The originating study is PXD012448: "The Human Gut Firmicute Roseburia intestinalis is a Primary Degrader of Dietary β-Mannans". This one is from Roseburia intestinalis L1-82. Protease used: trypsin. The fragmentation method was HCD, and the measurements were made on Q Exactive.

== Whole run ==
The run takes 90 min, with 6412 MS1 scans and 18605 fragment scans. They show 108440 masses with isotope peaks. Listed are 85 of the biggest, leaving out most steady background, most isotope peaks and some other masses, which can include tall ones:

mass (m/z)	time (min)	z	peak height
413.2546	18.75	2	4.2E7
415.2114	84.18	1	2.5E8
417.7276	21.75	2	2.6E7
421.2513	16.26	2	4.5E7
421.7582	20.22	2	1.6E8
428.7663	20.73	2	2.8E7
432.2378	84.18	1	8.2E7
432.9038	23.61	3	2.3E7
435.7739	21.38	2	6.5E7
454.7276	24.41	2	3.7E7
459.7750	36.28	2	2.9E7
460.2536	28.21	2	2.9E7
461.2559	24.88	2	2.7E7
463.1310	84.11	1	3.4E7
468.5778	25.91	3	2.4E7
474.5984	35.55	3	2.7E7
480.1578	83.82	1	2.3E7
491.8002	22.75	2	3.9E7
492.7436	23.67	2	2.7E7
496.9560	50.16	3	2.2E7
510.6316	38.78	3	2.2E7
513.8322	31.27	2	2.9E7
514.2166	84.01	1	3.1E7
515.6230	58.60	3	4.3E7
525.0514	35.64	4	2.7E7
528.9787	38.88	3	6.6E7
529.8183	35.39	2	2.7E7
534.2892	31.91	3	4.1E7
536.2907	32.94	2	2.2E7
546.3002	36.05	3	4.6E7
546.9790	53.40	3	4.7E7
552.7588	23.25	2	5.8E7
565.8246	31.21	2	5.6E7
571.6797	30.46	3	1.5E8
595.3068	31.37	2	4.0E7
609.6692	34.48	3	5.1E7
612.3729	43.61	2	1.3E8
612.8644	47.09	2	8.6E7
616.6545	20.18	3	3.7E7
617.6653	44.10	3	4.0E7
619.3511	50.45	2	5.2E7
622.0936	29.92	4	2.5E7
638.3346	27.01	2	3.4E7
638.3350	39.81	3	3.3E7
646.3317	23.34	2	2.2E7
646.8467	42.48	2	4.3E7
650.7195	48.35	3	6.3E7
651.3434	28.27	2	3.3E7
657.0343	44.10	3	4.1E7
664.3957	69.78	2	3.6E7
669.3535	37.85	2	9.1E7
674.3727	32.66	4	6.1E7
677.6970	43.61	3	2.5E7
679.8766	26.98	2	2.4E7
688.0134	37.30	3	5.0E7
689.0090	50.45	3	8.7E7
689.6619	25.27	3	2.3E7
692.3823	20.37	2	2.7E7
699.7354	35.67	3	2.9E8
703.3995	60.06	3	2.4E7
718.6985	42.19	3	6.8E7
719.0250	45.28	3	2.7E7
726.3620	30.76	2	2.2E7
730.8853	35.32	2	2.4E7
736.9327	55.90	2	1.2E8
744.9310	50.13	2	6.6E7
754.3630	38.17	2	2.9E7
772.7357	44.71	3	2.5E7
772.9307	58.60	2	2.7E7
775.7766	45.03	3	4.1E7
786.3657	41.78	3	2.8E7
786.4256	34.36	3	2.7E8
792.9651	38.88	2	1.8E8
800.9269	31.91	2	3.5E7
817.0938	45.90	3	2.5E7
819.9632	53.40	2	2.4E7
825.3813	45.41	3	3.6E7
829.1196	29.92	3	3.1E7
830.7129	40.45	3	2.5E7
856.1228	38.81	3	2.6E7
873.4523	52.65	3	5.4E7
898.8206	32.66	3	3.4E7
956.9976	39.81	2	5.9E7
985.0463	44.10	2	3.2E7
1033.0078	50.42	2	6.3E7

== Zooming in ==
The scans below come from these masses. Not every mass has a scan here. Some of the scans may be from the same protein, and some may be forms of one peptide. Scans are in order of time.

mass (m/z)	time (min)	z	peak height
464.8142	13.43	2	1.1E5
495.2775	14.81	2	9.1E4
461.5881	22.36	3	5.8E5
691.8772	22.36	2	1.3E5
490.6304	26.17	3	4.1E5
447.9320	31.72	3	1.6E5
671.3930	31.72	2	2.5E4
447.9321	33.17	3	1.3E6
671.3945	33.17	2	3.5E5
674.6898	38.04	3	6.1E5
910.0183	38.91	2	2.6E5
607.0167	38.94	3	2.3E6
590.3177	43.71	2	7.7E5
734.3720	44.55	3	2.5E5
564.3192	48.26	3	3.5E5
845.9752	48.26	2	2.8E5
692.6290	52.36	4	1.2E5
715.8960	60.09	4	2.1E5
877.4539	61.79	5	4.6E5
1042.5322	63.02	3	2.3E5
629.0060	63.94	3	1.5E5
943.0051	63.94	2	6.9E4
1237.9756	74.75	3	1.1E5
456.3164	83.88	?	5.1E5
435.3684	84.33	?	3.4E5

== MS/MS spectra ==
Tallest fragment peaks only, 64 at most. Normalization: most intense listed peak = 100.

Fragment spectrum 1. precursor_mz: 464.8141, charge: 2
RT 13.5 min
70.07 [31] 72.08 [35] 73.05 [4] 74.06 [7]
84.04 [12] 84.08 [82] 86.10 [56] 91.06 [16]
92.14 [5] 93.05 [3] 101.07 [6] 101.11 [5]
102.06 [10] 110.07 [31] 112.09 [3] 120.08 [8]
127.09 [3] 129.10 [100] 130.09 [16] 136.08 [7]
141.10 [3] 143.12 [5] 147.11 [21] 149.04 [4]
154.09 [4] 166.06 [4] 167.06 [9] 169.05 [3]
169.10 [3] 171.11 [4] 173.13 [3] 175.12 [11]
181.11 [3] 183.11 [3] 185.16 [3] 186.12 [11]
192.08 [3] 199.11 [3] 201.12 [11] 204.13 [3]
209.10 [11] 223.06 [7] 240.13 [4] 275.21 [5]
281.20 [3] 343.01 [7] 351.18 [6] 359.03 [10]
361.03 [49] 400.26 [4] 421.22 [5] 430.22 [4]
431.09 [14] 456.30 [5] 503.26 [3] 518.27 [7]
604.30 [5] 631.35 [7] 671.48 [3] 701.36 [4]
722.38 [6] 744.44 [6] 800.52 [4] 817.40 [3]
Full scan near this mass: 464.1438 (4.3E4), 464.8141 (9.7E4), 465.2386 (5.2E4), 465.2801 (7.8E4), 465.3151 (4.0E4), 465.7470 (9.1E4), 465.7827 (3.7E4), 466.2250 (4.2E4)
Matched peaks:
y(1) +K 147.11
y(2) +K 275.21
y(6) 671.48
y(7) +E 800.52
y(1)-H2O 129.10
y(1)-NH3 130.09
b(2)-H2O 240.13
a(1) 101.11
precursor-NH3++ 456.30
imm. V 72.08
imm. E-H2O 84.04
imm. K-NH3 84.08
imm. L/I 86.10
imm. E 102.06
Assignment: KEVIALKK - very strong

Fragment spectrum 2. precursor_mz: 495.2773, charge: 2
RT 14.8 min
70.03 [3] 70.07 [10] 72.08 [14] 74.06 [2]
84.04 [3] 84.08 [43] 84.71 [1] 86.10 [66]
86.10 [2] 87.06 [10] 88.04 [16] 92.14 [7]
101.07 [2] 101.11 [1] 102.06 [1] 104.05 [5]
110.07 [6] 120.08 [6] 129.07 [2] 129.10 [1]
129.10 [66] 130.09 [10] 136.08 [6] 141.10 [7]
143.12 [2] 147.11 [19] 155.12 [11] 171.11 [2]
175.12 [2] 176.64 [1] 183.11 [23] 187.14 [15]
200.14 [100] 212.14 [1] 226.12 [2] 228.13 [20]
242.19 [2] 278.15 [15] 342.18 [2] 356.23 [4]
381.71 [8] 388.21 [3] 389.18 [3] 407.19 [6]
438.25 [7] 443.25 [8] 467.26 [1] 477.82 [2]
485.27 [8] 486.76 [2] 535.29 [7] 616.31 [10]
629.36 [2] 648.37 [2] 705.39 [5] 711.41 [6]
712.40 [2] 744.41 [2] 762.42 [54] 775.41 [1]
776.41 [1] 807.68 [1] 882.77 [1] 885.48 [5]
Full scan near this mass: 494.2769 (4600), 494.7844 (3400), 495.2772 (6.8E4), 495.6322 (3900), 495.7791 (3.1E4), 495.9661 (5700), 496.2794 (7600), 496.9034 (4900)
Matched peaks:
y(1) +K 147.11
y(2) +M 278.15
y(3) +E 407.19
y(4) +K 535.29
y(5) +I 648.37
y(6) +G 705.39
y(7) +G 762.42
y(7)++ 381.71
y(8)++ +L 438.25
b(2) +NL 228.13
b(4) +GG 342.18
b(7) +IKE 712.40
y(1)-H2O 129.10
y(1)-NH3 130.09
y(3)-H2O 389.18
y(7)-H2O 744.41
a(1) 87.06
a(2) 200.14
precursor-NH3++ 486.76
int(LG-CO) 143.12
int(LG) 171.11
int(IK) 242.19
int(GGIK) 356.23
imm. E-H2O 84.04
imm. K-NH3 84.08
imm. L/I 86.10
imm. K 101.11
imm. E 102.06
imm. M 104.05
Assignment: NLGGIKEMK - very strong

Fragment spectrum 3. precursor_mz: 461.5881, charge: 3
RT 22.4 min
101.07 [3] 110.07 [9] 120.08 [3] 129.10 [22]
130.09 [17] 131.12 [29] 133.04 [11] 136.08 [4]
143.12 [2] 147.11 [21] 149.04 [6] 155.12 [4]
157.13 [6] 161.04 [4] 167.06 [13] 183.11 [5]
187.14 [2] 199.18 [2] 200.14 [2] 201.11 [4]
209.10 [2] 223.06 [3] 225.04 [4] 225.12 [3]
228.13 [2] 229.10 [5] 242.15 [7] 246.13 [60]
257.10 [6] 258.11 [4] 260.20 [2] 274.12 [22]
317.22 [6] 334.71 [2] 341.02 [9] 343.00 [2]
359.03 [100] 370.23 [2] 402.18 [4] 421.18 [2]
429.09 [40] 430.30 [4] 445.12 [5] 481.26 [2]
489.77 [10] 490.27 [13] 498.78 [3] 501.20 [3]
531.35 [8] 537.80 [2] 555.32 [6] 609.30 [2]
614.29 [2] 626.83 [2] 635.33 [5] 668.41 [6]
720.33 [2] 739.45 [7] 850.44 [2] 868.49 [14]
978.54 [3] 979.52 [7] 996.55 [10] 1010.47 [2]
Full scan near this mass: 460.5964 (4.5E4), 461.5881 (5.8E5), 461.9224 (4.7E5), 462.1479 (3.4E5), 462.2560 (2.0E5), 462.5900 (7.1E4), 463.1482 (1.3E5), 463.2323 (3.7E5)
Matched peaks:
y(1) +K 147.11
y(2) +I 260.20
y(3) +G 317.22
y(4) +L 430.30
y(5) +T 531.35
y(6) +H 668.41
y(6)++ 334.71
y(7) +A 739.45
y(7)++ 370.23
y(8) +E 868.49
y(9) +Q 996.55
y(9)++ 498.78
y(10)++ +I 555.32
y(11)++ +C(cam) 635.33
b(2) +IC(cam) 274.12
y(1)-H2O 129.10
y(1)-NH3 130.09
y(9)-H2O 978.54
y(9)-NH3 979.52
y(9)-H2O++ 489.77
y(9)-NH3++ 490.27
y(11)-NH3++ 626.83
a(2) 246.13
int(AH) 209.10
int(IQ) 242.15
int(QE) 258.11
int(C(cam)IQ) 402.18
imm. Q 101.07
imm. H 110.07
imm. C(cam) 133.04
Assignment: IC(cam)IQEAHTLGIK - very strong

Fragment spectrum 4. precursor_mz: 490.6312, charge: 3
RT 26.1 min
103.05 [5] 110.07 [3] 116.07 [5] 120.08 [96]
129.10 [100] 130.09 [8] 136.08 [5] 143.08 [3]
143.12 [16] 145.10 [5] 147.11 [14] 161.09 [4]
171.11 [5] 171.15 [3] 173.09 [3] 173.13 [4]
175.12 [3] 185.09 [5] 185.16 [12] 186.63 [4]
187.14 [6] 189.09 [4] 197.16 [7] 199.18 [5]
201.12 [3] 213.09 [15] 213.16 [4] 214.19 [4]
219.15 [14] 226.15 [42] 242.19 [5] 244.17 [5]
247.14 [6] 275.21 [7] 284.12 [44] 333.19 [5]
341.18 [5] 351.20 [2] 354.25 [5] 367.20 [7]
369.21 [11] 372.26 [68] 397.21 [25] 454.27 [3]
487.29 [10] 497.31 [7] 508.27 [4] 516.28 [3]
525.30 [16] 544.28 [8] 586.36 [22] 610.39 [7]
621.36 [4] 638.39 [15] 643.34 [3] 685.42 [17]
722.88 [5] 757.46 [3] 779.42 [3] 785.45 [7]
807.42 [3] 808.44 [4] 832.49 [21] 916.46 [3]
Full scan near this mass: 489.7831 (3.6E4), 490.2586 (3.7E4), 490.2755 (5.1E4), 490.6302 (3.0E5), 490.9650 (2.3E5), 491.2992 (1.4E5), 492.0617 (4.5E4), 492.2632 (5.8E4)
Matched peaks:
y(1) +K 147.11
y(2) +K 275.21
y(3) +P 372.26
y(3)++ 186.63
y(4) +D 487.29
y(5) +V 586.36
y(6) +V 685.42
y(7) +F 832.49
b(2) +KI 242.19
b(4) +PD 454.27
b(5) +A 525.30
b(6) +I 638.39
b(7) +F 785.45
y(1)-H2O 129.10
y(1)-NH3 130.09
y(3)-H2O 354.25
b(5)-NH3 508.27
b(6)-NH3 621.36
a(2) 214.19
a(5) 497.31
a(6) 610.39
a(7) 757.46
int(PD-CO) 185.09
int(PD) 213.09
int(FV-CO) 219.15
int(PK) 226.15
int(FV) 247.14
int(PDA) 284.12
int(DPK) 341.18
int(IPDA) 397.21
int(PDAIF) 544.28
int(PDAIFV) 643.34
imm. F 120.08
Assignment: KIPDAIFVVDPKK - very strong

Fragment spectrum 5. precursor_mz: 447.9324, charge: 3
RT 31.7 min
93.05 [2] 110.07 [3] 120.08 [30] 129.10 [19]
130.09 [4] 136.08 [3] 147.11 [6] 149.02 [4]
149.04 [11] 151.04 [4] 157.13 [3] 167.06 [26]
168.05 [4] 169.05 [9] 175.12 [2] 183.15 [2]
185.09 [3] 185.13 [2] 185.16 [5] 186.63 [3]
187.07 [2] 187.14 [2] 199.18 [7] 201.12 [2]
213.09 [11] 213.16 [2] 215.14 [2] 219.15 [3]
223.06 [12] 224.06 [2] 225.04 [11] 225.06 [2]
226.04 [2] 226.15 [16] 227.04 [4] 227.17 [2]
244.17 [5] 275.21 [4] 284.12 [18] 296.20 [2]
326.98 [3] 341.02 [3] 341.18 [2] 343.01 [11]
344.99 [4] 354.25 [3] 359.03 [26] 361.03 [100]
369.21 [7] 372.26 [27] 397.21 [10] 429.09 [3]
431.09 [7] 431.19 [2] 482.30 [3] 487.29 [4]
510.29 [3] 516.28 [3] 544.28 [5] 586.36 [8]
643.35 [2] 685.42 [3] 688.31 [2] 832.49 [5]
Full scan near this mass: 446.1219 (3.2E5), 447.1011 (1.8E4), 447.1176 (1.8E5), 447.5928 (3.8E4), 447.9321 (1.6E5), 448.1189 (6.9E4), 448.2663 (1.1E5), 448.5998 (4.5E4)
Relative to scan 4, the neutral mass is about 128.10 Da lighter. The peaks in common include scan 4's y(1), y(2), y(3), y(3)++, y(4), y(5), y(6) and y(7). Moved by the same mass: that scan's b(5) to 397.21 (b(4) here), b(6) to 510.29 (b(5) here).
Matched peaks:
y(1) +K 147.11
y(2) +K 275.21
y(3) +P 372.26
y(3)++ 186.63
y(4) +D 487.29
y(5) +V 586.36
y(6) +V 685.42
y(7) +F 832.49
b(4) 397.21
b(5) +I 510.29
y(1)-H2O 129.10
y(1)-NH3 130.09
y(3)-H2O 354.25
a(2) 183.15
a(4) 369.21
a(5) 482.30
int(PDA) 284.12
int(DPK) 341.18
int(PDAIF) 544.28
int(PDAIFV) 643.35
imm. F 120.08
Assignment: IPDAIFVVDPKK - very strong

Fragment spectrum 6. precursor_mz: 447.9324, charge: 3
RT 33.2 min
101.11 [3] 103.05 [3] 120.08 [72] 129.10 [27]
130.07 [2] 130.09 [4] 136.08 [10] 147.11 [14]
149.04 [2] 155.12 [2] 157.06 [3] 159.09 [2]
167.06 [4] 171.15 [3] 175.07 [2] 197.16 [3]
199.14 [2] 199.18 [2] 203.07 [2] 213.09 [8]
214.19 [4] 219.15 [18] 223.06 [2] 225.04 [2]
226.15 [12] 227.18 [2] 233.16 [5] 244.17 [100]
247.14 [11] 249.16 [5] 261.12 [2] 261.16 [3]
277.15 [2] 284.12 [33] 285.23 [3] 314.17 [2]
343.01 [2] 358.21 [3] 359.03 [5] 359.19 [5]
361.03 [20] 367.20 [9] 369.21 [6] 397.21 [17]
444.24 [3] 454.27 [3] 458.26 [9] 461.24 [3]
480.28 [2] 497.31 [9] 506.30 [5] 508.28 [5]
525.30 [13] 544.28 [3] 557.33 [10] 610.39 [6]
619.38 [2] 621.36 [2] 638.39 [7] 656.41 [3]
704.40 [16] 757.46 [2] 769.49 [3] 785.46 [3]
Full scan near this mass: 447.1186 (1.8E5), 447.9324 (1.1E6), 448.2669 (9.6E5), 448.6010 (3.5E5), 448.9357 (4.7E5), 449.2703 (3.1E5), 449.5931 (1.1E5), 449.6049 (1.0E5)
Relative to scan 4, this peptide measures about 128.10 Da lighter. The peaks in common include that scan's b(4), b(5), b(6), b(7) and y(1). Shifted by that mass: that scan's y(3) to 244.17 (y(2) here), y(4) to 359.19 (y(3) here), y(5) to 458.26 (y(4) here), y(6) to 557.33 (y(5) here), y(7) to 704.40 (y(6) here).
Matched peaks:
y(1) +K 147.11
y(2) +P 244.17
y(3) +D 359.19
y(4) +V 458.26
y(5) +V 557.33
y(6) +F 704.40
b(4) 454.27
b(5) +A 525.30
b(6) +I 638.39
b(7) +F 785.46
y(1)-H2O 129.10
y(1)-NH3 130.09
y(2)-H2O 226.15
b(5)-NH3 508.28
b(6)-NH3 621.36
a(1) 101.11
a(2) 214.19
a(5) 497.31
a(6) 610.39
a(7) 757.46
int(VV-CO) 171.15
int(VV) 199.14
int(PD) 213.09
int(FV-CO) 219.15
int(IF-CO) 233.16
int(FV) 247.14
int(IF) 261.16
int(PDA) 284.12
int(VVD) 314.17
int(IPDA) 397.21
int(FVVD) 461.24
int(PDAIF) 544.28
imm. F 120.08
Assignment: KIPDAIFVVDPK - very strong

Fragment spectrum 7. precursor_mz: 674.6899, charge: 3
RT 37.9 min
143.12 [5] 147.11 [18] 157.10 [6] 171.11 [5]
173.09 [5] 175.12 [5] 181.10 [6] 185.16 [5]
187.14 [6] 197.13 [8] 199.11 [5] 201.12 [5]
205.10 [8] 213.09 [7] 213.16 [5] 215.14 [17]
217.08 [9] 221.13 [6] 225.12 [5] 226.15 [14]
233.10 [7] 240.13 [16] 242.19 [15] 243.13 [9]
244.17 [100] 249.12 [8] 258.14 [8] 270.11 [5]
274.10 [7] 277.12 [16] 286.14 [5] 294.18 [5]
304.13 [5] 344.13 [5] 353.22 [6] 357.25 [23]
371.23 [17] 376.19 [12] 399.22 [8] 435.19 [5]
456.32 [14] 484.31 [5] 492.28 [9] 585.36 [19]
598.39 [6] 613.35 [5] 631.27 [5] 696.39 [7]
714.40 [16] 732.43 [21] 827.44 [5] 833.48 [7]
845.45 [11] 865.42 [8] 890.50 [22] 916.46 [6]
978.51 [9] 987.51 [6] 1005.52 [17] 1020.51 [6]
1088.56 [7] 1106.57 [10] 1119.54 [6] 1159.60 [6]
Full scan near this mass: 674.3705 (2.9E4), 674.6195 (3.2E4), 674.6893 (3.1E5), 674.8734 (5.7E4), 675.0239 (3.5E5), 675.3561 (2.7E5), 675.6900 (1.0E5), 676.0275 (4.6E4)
Matched peaks:
y(1) +K 147.11
y(2) +P 244.17
y(3) +L 357.25
y(4) +V 456.32
y(5) +E 585.36
y(6) +F 732.43
y(7) +T 833.48
y(8) +G 890.50
y(9) +D 1005.52
y(10) +T 1106.57
b(2) +LK 242.19
b(3) +E 371.23
b(4) +I 484.31
b(5) +E 613.35
b(6) +T 714.40
b(7) +M 845.45
y(2)-H2O 226.15
y(9)-H2O 987.51
y(10)-H2O 1088.56
y(11)-H2O 1159.60
b(3)-H2O 353.22
b(6)-H2O 696.39
b(7)-H2O 827.44
int(AT) 173.09
int(VL-CO) 185.16
int(TM-CO) 205.10
int(VL) 213.16
int(EI-CO) 215.14
int(TD) 217.08
int(TF-CO) 221.13
int(EI-H2O) 225.12
int(TM) 233.10
int(KE-H2O) 240.13
int(EI) 243.13
int(TF) 249.12
int(KE) 258.14
int(TDG) 274.10
int(FE) 277.12
int(TMA) 304.13
int(FEV) 376.19
int(GTFE) 435.19
Assignment: LKEIETMATDGTFEVLPK - very strong

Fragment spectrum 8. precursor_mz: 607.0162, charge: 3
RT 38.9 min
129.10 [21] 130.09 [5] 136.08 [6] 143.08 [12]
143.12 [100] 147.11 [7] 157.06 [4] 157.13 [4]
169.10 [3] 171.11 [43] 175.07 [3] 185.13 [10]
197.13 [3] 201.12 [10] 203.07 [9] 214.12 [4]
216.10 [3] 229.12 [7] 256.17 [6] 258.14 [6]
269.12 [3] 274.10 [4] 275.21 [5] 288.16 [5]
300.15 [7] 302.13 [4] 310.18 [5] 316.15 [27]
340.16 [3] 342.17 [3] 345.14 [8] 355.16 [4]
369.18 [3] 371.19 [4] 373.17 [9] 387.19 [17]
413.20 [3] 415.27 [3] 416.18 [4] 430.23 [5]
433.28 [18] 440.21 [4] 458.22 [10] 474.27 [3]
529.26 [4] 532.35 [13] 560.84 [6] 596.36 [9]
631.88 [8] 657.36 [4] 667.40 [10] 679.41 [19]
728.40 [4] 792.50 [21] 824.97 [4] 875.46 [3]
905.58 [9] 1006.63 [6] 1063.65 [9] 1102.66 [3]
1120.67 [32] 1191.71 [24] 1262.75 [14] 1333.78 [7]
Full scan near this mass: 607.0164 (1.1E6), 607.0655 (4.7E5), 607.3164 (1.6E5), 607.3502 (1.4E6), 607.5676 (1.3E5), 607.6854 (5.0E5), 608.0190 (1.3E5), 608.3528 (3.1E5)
Matched peaks:
y(1) +K 147.11
y(2) +K 275.21
y(4) +GT 433.28
y(5) +V 532.35
y(6) +F 679.41
y(7) +L 792.50
y(8) +I 905.58
y(9) +T 1006.63
y(10) +G 1063.65
y(11) +G 1120.67
y(11)++ 560.84
y(12) +A 1191.71
y(12)++ 596.36
y(13) +A 1262.75
y(13)++ 631.88
y(14) +A 1333.78
y(14)++ 667.40
y(17)++ +SDI 824.97
b(2) +AV 171.11
b(3) +S 258.14
b(4) +D 373.17
y(1)-H2O 129.10
y(1)-NH3 130.09
y(4)-H2O 415.27
y(11)-H2O 1102.66
b(4)-H2O 355.16
a(2) 143.12
int(AA) 143.08
int(IA-CO) 157.13
int(SD-CO) 175.07
int(IA) 185.13
int(DI-CO) 201.12
int(SD) 203.07
int(AAA) 214.12
int(GGT) 216.10
int(DI) 229.12
int(IAA) 256.17
int(DIA) 300.15
int(VSD) 302.13
int(SDI) 316.15
int(DIAA) 371.19
int(SDIA) 387.19
Assignment: AVSDIAAAGGTILFVGTKK - very strong

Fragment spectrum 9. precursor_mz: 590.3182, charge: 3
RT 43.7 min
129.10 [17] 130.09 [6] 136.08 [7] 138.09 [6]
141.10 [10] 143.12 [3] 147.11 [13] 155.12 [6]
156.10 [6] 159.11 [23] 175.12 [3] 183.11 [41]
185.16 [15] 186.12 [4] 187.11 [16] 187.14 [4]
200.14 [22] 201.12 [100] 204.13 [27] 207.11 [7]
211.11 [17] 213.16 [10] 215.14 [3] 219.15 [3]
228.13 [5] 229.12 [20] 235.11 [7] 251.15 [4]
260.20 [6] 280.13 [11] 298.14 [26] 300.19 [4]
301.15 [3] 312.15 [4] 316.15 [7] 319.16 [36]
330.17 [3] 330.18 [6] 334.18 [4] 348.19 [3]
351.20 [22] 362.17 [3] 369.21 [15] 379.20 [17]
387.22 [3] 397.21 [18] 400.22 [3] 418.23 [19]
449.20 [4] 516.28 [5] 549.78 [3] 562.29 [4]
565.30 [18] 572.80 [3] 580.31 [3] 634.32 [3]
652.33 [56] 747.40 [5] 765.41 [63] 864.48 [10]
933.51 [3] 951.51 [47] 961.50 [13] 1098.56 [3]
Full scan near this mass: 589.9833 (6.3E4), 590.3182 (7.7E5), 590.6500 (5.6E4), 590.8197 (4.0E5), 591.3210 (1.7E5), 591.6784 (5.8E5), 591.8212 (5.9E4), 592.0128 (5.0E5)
Matched peaks: -
Assignment: no peptide assigned

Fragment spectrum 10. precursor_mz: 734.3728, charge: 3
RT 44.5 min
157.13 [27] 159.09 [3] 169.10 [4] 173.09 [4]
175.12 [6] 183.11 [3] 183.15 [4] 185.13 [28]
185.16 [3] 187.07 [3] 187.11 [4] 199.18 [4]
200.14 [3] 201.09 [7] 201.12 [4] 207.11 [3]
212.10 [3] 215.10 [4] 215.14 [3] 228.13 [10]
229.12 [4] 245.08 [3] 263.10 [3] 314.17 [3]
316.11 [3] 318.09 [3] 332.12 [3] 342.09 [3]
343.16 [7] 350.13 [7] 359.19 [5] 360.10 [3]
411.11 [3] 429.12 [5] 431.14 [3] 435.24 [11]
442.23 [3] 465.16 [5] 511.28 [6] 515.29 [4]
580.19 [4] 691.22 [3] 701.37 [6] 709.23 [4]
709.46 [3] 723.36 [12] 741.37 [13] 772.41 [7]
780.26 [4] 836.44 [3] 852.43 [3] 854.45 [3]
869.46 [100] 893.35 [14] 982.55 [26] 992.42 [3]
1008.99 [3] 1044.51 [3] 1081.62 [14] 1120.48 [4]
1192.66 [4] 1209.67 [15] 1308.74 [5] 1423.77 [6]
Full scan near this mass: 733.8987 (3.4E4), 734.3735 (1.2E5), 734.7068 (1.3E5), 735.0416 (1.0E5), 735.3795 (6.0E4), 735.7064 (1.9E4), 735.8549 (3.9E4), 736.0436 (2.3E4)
Matched peaks:
y(3) +PDK 359.19
y(4) +R 515.29
y(5) +W 701.37
y(6) +A 772.41
y(7) +P 869.46
y(7)++ 435.24
y(8) +L 982.55
y(9) +V 1081.62
y(10) +Q 1209.67
y(11) +V 1308.74
y(12) +D 1423.77
y(17)++ 1008.99
y(18)++ +A 1044.51
b(2) +IA 185.13
b(3) +E 314.17
b(8) 893.35
b(9) +V 992.42
b(10) +Q 1120.48
y(7)-NH3 852.43
y(10)-NH3 1192.66
a(2) 157.13
int(PA) 169.10
int(AE-CO) 173.09
int(DV-CO) 187.11
int(VQ-CO) 200.14
int(AE) 201.09
int(DV) 215.10
int(VQ) 228.13
int(ED) 245.08
int(FD) 263.10
int(AED) 316.11
int(DDS) 318.09
int(DSF-H2O) 332.12
int(EDD-H2O) 342.09
int(DVQ) 343.16
int(DSF) 350.13
int(EDD) 360.10
int(AEDD) 431.14
int(DVQV) 442.23
int(DDSF) 465.16
int(PAWR) 511.28
int(PAWRPD) 723.36
imm. W 159.09
Assignment: IAEDDSFDVQVLPAWRPDK - very strong

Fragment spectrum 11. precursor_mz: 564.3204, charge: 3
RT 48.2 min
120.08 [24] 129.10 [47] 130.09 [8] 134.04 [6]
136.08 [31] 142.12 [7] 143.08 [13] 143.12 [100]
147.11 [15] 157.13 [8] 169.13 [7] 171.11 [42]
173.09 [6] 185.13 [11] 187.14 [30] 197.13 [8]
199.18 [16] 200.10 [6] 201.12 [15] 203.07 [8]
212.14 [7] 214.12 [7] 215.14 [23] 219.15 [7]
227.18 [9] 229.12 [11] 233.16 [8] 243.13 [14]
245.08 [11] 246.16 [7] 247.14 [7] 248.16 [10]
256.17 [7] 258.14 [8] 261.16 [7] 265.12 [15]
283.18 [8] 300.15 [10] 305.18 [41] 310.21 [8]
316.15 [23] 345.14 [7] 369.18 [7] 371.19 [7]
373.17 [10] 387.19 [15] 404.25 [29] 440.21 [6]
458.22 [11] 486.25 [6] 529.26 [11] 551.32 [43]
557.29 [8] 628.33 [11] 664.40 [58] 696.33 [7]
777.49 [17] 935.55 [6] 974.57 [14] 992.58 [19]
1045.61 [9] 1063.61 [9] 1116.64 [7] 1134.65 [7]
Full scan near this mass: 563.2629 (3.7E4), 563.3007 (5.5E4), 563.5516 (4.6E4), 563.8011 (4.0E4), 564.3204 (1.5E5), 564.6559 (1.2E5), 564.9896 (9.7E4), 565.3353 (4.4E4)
Compared with scan 8, this peptide measures about 128.09 Da lighter. The peaks in common include scan 8's b(2), b(3), b(4) and y(1). Moved by the same mass: scan 8's y(4) to 305.18 (y(3) here), y(5) to 404.25 (y(4) here), y(6) to 551.32 (y(5) here), y(7) to 664.40 (y(6) here), y(8) to 777.49 (y(7) here).
Matched peaks:
y(1) +K 147.11
y(2) +T 248.16
y(3) +G 305.18
y(4) +V 404.25
y(5) +F 551.32
y(6) +L 664.40
y(7) +I 777.49
y(9) +GT 935.55
y(10) +G 992.58
y(11) +A 1063.61
y(12) +A 1134.65
b(2) +AV 171.11
b(3) +S 258.14
b(4) +D 373.17
b(5) +I 486.25
b(6) +A 557.29
b(7) +A 628.33
y(1)-H2O 129.10
y(1)-NH3 130.09
y(10)-H2O 974.57
y(11)-H2O 1045.61
y(12)-H2O 1116.64
a(2) 143.12
int(AA) 143.08
int(IA-CO) 157.13
int(IA) 185.13
int(TI-CO) 187.14
int(TI-H2O) 197.13
int(IL-CO) 199.18
int(AAG) 200.10
int(DI-CO) 201.12
int(SD) 203.07
int(AAA) 214.12
int(TI) 215.14
int(FV-CO) 219.15
int(IL) 227.18
int(DI) 229.12
int(LF-CO) 233.16
int(FV) 247.14
int(IAA) 256.17
int(LF) 261.16
int(DIA) 300.15
int(SDI) 316.15
int(DIAA) 371.19
int(SDIA) 387.19
imm. F 120.08
Assignment: AVSDIAAAGGTILFVGTK - very strong

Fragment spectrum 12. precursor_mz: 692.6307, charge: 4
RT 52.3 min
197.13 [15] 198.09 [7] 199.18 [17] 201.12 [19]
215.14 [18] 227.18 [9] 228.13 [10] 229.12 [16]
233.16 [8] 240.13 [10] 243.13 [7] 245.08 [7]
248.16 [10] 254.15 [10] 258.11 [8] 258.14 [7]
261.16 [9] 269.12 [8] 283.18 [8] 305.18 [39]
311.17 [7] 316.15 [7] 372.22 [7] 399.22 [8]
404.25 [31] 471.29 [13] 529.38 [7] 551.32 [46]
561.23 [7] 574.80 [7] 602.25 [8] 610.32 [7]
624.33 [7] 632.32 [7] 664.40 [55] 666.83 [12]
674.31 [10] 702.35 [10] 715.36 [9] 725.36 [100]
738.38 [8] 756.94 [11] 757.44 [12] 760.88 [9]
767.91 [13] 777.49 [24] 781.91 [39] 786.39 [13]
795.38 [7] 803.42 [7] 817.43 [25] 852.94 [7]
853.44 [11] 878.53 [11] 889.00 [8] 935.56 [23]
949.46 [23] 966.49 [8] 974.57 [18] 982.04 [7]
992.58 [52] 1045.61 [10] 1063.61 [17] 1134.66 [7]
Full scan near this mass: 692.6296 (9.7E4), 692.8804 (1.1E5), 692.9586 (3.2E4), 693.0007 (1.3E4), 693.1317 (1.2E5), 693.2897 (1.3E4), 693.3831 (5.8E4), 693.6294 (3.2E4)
Compared with scan 11, this peptide measures about 1076.55 Da heavier. Recurring here: scan 11's y(4), y(5), y(6), y(7), y(9), y(10), y(11) and y(12).
Matched peaks:
y(2) +TK 248.16
y(3) +G 305.18
y(4) +V 404.25
y(5) +F 551.32
y(6) +L 664.40
y(7) +I 777.49
y(8) +T 878.53
y(9) +G 935.56
y(10) +G 992.58
y(11) +A 1063.61
y(12) +A 1134.66
b(4) 372.22
b(5) +V 471.29
b(7) +DE 715.36
b(8) +A 786.39
b(9) +Y 949.46
b(11)++ +KA 574.80
b(12)++ +V 624.33
b(14)++ +SD 725.36
b(15)++ +I 781.91
b(16)++ +A 817.43
b(17)++ +A 852.94
y(10)-H2O 974.57
y(11)-H2O 1045.61
int(TI-H2O) 197.13
int(IL-CO) 199.18
int(DI-CO) 201.12
int(TI) 215.14
int(IL) 227.18
int(DI) 229.12
int(LF-CO) 233.16
int(AVS-H2O) 240.13
int(DE) 245.08
int(AVS) 258.14
int(LF) 261.16
int(SDI) 316.15
b(17)++ 13C 853.44
Assignment: SVGKVDEAYKAVSDIAAAGGTILFVGTK - very strong

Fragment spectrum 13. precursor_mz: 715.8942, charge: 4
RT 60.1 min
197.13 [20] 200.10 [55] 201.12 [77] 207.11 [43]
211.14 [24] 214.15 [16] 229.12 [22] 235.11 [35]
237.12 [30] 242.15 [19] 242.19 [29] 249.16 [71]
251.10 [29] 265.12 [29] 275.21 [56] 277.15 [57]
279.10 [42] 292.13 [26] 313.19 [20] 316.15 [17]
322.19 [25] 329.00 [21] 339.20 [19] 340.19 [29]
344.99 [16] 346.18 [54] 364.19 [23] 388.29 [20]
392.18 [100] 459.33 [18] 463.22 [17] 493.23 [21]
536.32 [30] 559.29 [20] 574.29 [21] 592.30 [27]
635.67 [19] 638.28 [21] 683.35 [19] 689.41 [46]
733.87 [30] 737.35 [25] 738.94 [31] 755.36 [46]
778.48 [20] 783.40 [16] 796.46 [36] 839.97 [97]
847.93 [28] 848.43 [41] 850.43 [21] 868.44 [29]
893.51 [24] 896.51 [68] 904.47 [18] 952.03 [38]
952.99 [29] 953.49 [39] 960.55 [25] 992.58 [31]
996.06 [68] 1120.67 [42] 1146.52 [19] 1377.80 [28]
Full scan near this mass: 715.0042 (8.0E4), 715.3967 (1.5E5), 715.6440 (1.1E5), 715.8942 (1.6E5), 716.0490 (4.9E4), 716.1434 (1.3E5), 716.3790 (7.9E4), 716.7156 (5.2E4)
Matched peaks:
y(2) +KK 275.21
y(3) +L 388.29
y(4) +A 459.33
y(7) +TFA 778.48
y(8) +D 893.51
y(9) +V 992.58
y(10) +K 1120.67
y(13) +SGI 1377.80
y(13)++ 689.41
y(14)++ +V 738.94
y(15)++ +D 796.46
y(16)++ +S 839.97
y(17)++ +L 896.51
y(18)++ +Q 960.55
y(19)++ +A 996.06
b(2) +VT 201.12
b(3) +Y 364.19
b(5) +LD 592.30
b(6) +Y 755.36
b(7) +I 868.44
y(18)-NH3++ 952.03
b(3)-H2O 346.18
b(5)-H2O 574.29
b(6)-H2O 737.35
b(7)-H2O 850.43
int(AQ) 200.10
int(QL-CO) 214.15
int(LD) 229.12
int(TY-CO) 237.12
int(QL) 242.15
int(IK) 242.19
int(YL-CO) 249.16
int(DY-CO) 251.10
int(TY) 265.12
int(YL) 277.15
int(DY) 279.10
int(IAQ) 313.19
int(LSD) 316.15
int(YLD) 392.18
int(DYIA) 463.22
int(TYLD) 493.23
Assignment: VTYLDYIAQLSDVSGIKVDTFAALKK selected as M+2 - very strong

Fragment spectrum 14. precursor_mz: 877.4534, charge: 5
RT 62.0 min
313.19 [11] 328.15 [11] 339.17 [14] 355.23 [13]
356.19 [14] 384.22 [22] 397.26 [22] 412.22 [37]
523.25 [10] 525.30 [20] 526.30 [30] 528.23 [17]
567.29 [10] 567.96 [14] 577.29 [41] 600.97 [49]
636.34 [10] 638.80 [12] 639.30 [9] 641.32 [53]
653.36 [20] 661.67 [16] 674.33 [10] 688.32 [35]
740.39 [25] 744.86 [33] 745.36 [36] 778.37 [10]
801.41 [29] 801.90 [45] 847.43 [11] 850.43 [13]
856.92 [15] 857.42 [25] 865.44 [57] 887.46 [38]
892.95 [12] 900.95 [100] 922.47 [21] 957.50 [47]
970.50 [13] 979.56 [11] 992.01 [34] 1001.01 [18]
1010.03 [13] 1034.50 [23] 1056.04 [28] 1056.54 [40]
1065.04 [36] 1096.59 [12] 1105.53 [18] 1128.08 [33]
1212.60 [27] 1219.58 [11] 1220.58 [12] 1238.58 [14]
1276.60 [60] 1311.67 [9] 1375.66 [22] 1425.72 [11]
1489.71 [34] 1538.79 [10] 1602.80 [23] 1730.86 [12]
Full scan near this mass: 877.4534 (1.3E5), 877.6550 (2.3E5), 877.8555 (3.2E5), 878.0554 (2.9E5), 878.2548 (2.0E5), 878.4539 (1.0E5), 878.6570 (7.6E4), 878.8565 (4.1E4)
Matched peaks: -
Assignment: not identified

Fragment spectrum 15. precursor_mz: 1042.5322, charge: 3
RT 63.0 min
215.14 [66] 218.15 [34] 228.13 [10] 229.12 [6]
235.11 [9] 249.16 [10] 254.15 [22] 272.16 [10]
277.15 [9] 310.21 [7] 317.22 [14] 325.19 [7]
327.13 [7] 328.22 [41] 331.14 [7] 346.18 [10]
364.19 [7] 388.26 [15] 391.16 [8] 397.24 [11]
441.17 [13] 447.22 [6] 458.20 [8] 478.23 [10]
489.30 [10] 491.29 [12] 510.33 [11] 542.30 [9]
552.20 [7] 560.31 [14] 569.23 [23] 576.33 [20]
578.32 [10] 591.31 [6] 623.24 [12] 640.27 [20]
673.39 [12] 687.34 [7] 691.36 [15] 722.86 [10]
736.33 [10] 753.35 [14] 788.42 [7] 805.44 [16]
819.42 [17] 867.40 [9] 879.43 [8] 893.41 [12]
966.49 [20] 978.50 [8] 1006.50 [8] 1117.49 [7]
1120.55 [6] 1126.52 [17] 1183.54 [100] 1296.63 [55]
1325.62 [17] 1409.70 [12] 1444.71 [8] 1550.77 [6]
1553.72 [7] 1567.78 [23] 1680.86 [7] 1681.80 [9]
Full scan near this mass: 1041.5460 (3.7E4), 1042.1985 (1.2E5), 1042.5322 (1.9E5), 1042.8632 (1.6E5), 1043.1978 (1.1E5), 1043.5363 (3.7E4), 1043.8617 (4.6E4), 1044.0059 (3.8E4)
Matched peaks:
y(2) +AK 218.15
y(3) +V 317.22
y(4) +A 388.26
y(5) +T 489.30
y(6) +S 576.33
y(7) +D 691.36
y(8) +Q 819.42
y(9) +F 966.49
y(10) +C(cam) 1126.52
y(11) +G 1183.54
y(12) +L 1296.63
y(13) +I 1409.70
y(15) +GT 1567.78
y(16) +I 1680.86
b(2) +TI 215.14
b(3) +I 328.22
b(4) +Y 491.29
b(5) +S 578.32
b(7) +LN 805.44
b(13) 1444.71
b(3)-H2O 310.21
b(5)-H2O 560.31
b(6)-H2O 673.39
b(7)-NH3 788.42
int(LN) 228.13
int(IY-CO) 249.16
int(IGT-H2O) 254.15
int(IGT) 272.16
int(IY) 277.15
int(LNP) 325.19
int(PND) 327.13
int(LGC(cam)) 331.14
int(IYS-H2O) 346.18
int(IYS) 364.19
int(FQD) 391.16
int(NPND) 441.17
int(YSLN) 478.23
int(PNDNQ) 569.23
int(PNDNQA) 640.27
Assignment: TIIYSLNPNDNQAIGTILGC(cam)FQDSTAVAK selected as M+1 - very strong

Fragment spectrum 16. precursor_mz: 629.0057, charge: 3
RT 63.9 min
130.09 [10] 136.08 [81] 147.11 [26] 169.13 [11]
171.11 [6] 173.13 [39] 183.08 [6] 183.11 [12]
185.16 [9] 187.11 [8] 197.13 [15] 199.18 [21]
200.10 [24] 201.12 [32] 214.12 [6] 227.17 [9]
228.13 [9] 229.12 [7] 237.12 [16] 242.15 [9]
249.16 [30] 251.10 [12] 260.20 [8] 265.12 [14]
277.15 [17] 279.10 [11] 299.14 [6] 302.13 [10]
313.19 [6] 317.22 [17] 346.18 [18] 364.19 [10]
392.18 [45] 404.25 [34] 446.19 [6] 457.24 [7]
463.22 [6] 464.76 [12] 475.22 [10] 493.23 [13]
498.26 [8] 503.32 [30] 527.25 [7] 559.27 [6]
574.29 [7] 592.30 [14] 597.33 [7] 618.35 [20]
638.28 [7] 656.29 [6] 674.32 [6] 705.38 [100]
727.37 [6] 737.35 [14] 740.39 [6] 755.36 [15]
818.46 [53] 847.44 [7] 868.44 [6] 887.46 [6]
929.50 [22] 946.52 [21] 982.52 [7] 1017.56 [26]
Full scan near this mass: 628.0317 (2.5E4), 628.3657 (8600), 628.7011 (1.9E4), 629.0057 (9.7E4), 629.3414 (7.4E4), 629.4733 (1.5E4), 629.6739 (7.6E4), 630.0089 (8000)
Matched peaks:
y(1) +K 147.11
y(2) +I 260.20
y(3) +G 317.22
y(4) +S 404.25
y(5) +V 503.32
y(6) +D 618.35
y(7) +S 705.38
y(8) +L 818.46
y(9) +Q 946.52
y(10) +A 1017.56
b(2) +VT 201.12
b(3) +Y 364.19
b(5) +LD 592.30
b(6) +Y 755.36
b(7) +I 868.44
y(1)-NH3 130.09
y(9)-NH3 929.50
y(9)-H2O++ 464.76
b(2)-H2O 183.11
b(3)-H2O 346.18
b(5)-H2O 574.29
b(6)-H2O 737.35
a(2) 173.13
a(6) 727.37
int(GI) 171.11
int(VS) 187.11
int(AQ) 200.10
int(LD) 229.12
int(TY-CO) 237.12
int(QL) 242.15
int(YL-CO) 249.16
int(DY-CO) 251.10
int(TY) 265.12
int(YL) 277.15
int(DY) 279.10
int(SDV) 302.13
int(IAQ) 313.19
int(YLD) 392.18
int(DYIA) 463.22
int(TYLD) 493.23
imm. Y 136.08
Assignment: VTYLDYIAQLSDVSGIK - very strong

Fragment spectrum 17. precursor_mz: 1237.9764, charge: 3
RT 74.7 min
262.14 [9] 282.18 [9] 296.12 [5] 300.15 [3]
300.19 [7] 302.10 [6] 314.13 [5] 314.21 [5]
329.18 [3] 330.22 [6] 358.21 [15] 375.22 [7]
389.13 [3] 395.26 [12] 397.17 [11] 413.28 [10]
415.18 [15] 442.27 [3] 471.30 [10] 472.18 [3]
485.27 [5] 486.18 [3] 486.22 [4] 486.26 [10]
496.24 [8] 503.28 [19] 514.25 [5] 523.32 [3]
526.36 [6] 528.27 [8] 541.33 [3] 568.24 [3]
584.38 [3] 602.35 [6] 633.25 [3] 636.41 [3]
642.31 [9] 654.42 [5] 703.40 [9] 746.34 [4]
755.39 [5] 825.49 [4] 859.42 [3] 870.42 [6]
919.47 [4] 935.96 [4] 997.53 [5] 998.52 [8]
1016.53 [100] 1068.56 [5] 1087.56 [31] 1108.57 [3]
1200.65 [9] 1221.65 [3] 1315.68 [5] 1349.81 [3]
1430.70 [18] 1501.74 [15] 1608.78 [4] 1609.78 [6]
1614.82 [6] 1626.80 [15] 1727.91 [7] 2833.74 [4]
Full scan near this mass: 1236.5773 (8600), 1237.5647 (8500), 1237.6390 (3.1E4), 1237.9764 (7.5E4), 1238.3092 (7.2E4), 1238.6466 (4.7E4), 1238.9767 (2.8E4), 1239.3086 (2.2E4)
Matched peaks:
y(2) +DK 262.14
y(3) +L 375.22
y(4) +Q 503.28
y(5) +V 602.35
y(6) +T 703.40
y(8) +SE 919.47
y(9) +P 1016.53
y(10) +A 1087.56
y(11) +L 1200.65
y(12) +D 1315.68
y(13) +D 1430.70
y(14) +A 1501.74
y(15) +L 1614.82
y(16) +L 1727.91
b(3) +VIS 300.19
b(4) +I 413.28
b(5) +L 526.36
b(6) +Q 654.42
b(8) +GN 825.49
b(10) +GD 997.53
b(11) +A 1068.56
b(17) 1626.80
y(4)-H2O 485.27
y(4)-NH3 486.26
y(9)-H2O 998.52
b(3)-H2O 282.18
b(4)-H2O 395.26
b(6)-H2O 636.41
b(12)-NH3 1108.57
b(13)-NH3 1221.65
b(17)-H2O 1608.78
b(17)-NH3 1609.78
int(PSE-H2O) 296.12
int(LAD) 300.15
int(GDE) 302.10
int(PSE) 314.13
int(ISI) 314.21
int(TVQ) 329.18
int(PFI) 358.21
int(SGDE) 389.13
int(LADD) 415.18
int(SILQ) 442.27
int(PFIL) 471.30
int(PSETV) 514.25
int(PFILL) 584.38
int(PSETVQ) 642.31
Assignment: VISILQGNGDAGLSGDEPFILLADDLAPSETVQLDK selected as M+1 - strong

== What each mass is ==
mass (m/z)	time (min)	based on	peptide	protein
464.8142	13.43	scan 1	KEVIALKK	rpsB
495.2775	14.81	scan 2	NLGGIKEMK	rpsB
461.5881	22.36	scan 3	IC(cam)IQEAHTLGIK	rpsB
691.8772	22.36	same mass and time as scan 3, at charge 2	IC(cam)IQEAHTLGIK	rpsB
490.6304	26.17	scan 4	KIPDAIFVVDPKK	rpsB
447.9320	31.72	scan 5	IPDAIFVVDPKK	rpsB
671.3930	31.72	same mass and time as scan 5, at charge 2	IPDAIFVVDPKK	rpsB
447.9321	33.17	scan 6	KIPDAIFVVDPK	rpsB
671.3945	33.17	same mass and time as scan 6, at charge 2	KIPDAIFVVDPK	rpsB
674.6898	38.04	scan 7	LKEIETMATDGTFEVLPK	rpsB
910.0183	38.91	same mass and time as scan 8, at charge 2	AVSDIAAAGGTILFVGTKK	rpsB
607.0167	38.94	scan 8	AVSDIAAAGGTILFVGTKK	rpsB
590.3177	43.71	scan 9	unknown	-
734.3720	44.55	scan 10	IAEDDSFDVQVLPAWRPDK	uxaC
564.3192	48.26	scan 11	AVSDIAAAGGTILFVGTK	rpsB
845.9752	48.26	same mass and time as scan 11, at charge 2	AVSDIAAAGGTILFVGTK	rpsB
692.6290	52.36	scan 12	SVGKVDEAYKAVSDIAAAGGTILFVGTK	rpsB
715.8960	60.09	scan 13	VTYLDYIAQLSDVSGIKVDTFAALKK selected as M+2	uxaC
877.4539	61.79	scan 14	unknown	-
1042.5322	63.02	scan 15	TIIYSLNPNDNQAIGTILGC(cam)FQDSTAVAK selected as M+1	uxaC
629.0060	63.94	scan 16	VTYLDYIAQLSDVSGIK	uxaC
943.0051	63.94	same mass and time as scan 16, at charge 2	VTYLDYIAQLSDVSGIK	uxaC
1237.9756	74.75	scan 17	VISILQGNGDAGLSGDEPFILLADDLAPSETVQLDK selected as M+1	-
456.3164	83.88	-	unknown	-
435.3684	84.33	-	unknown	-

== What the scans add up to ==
- Scans 1, 2, 3, 4, 5, 6, 7, 8, 11 and 12: 10 peptides of Small ribosomal subunit protein uS2 (rpsB, A0AAQ2UBM2). These scans cover residues 46-74, 114-139, 147-168 and 171-182 of its 247 residues.
- Scans 10, 13, 15 and 16: 4 peptides of Uronate isomerase (uxaC, C7G7K6). These scans cover residues 184-202, 209-234 and 360-388 of its 486 residues.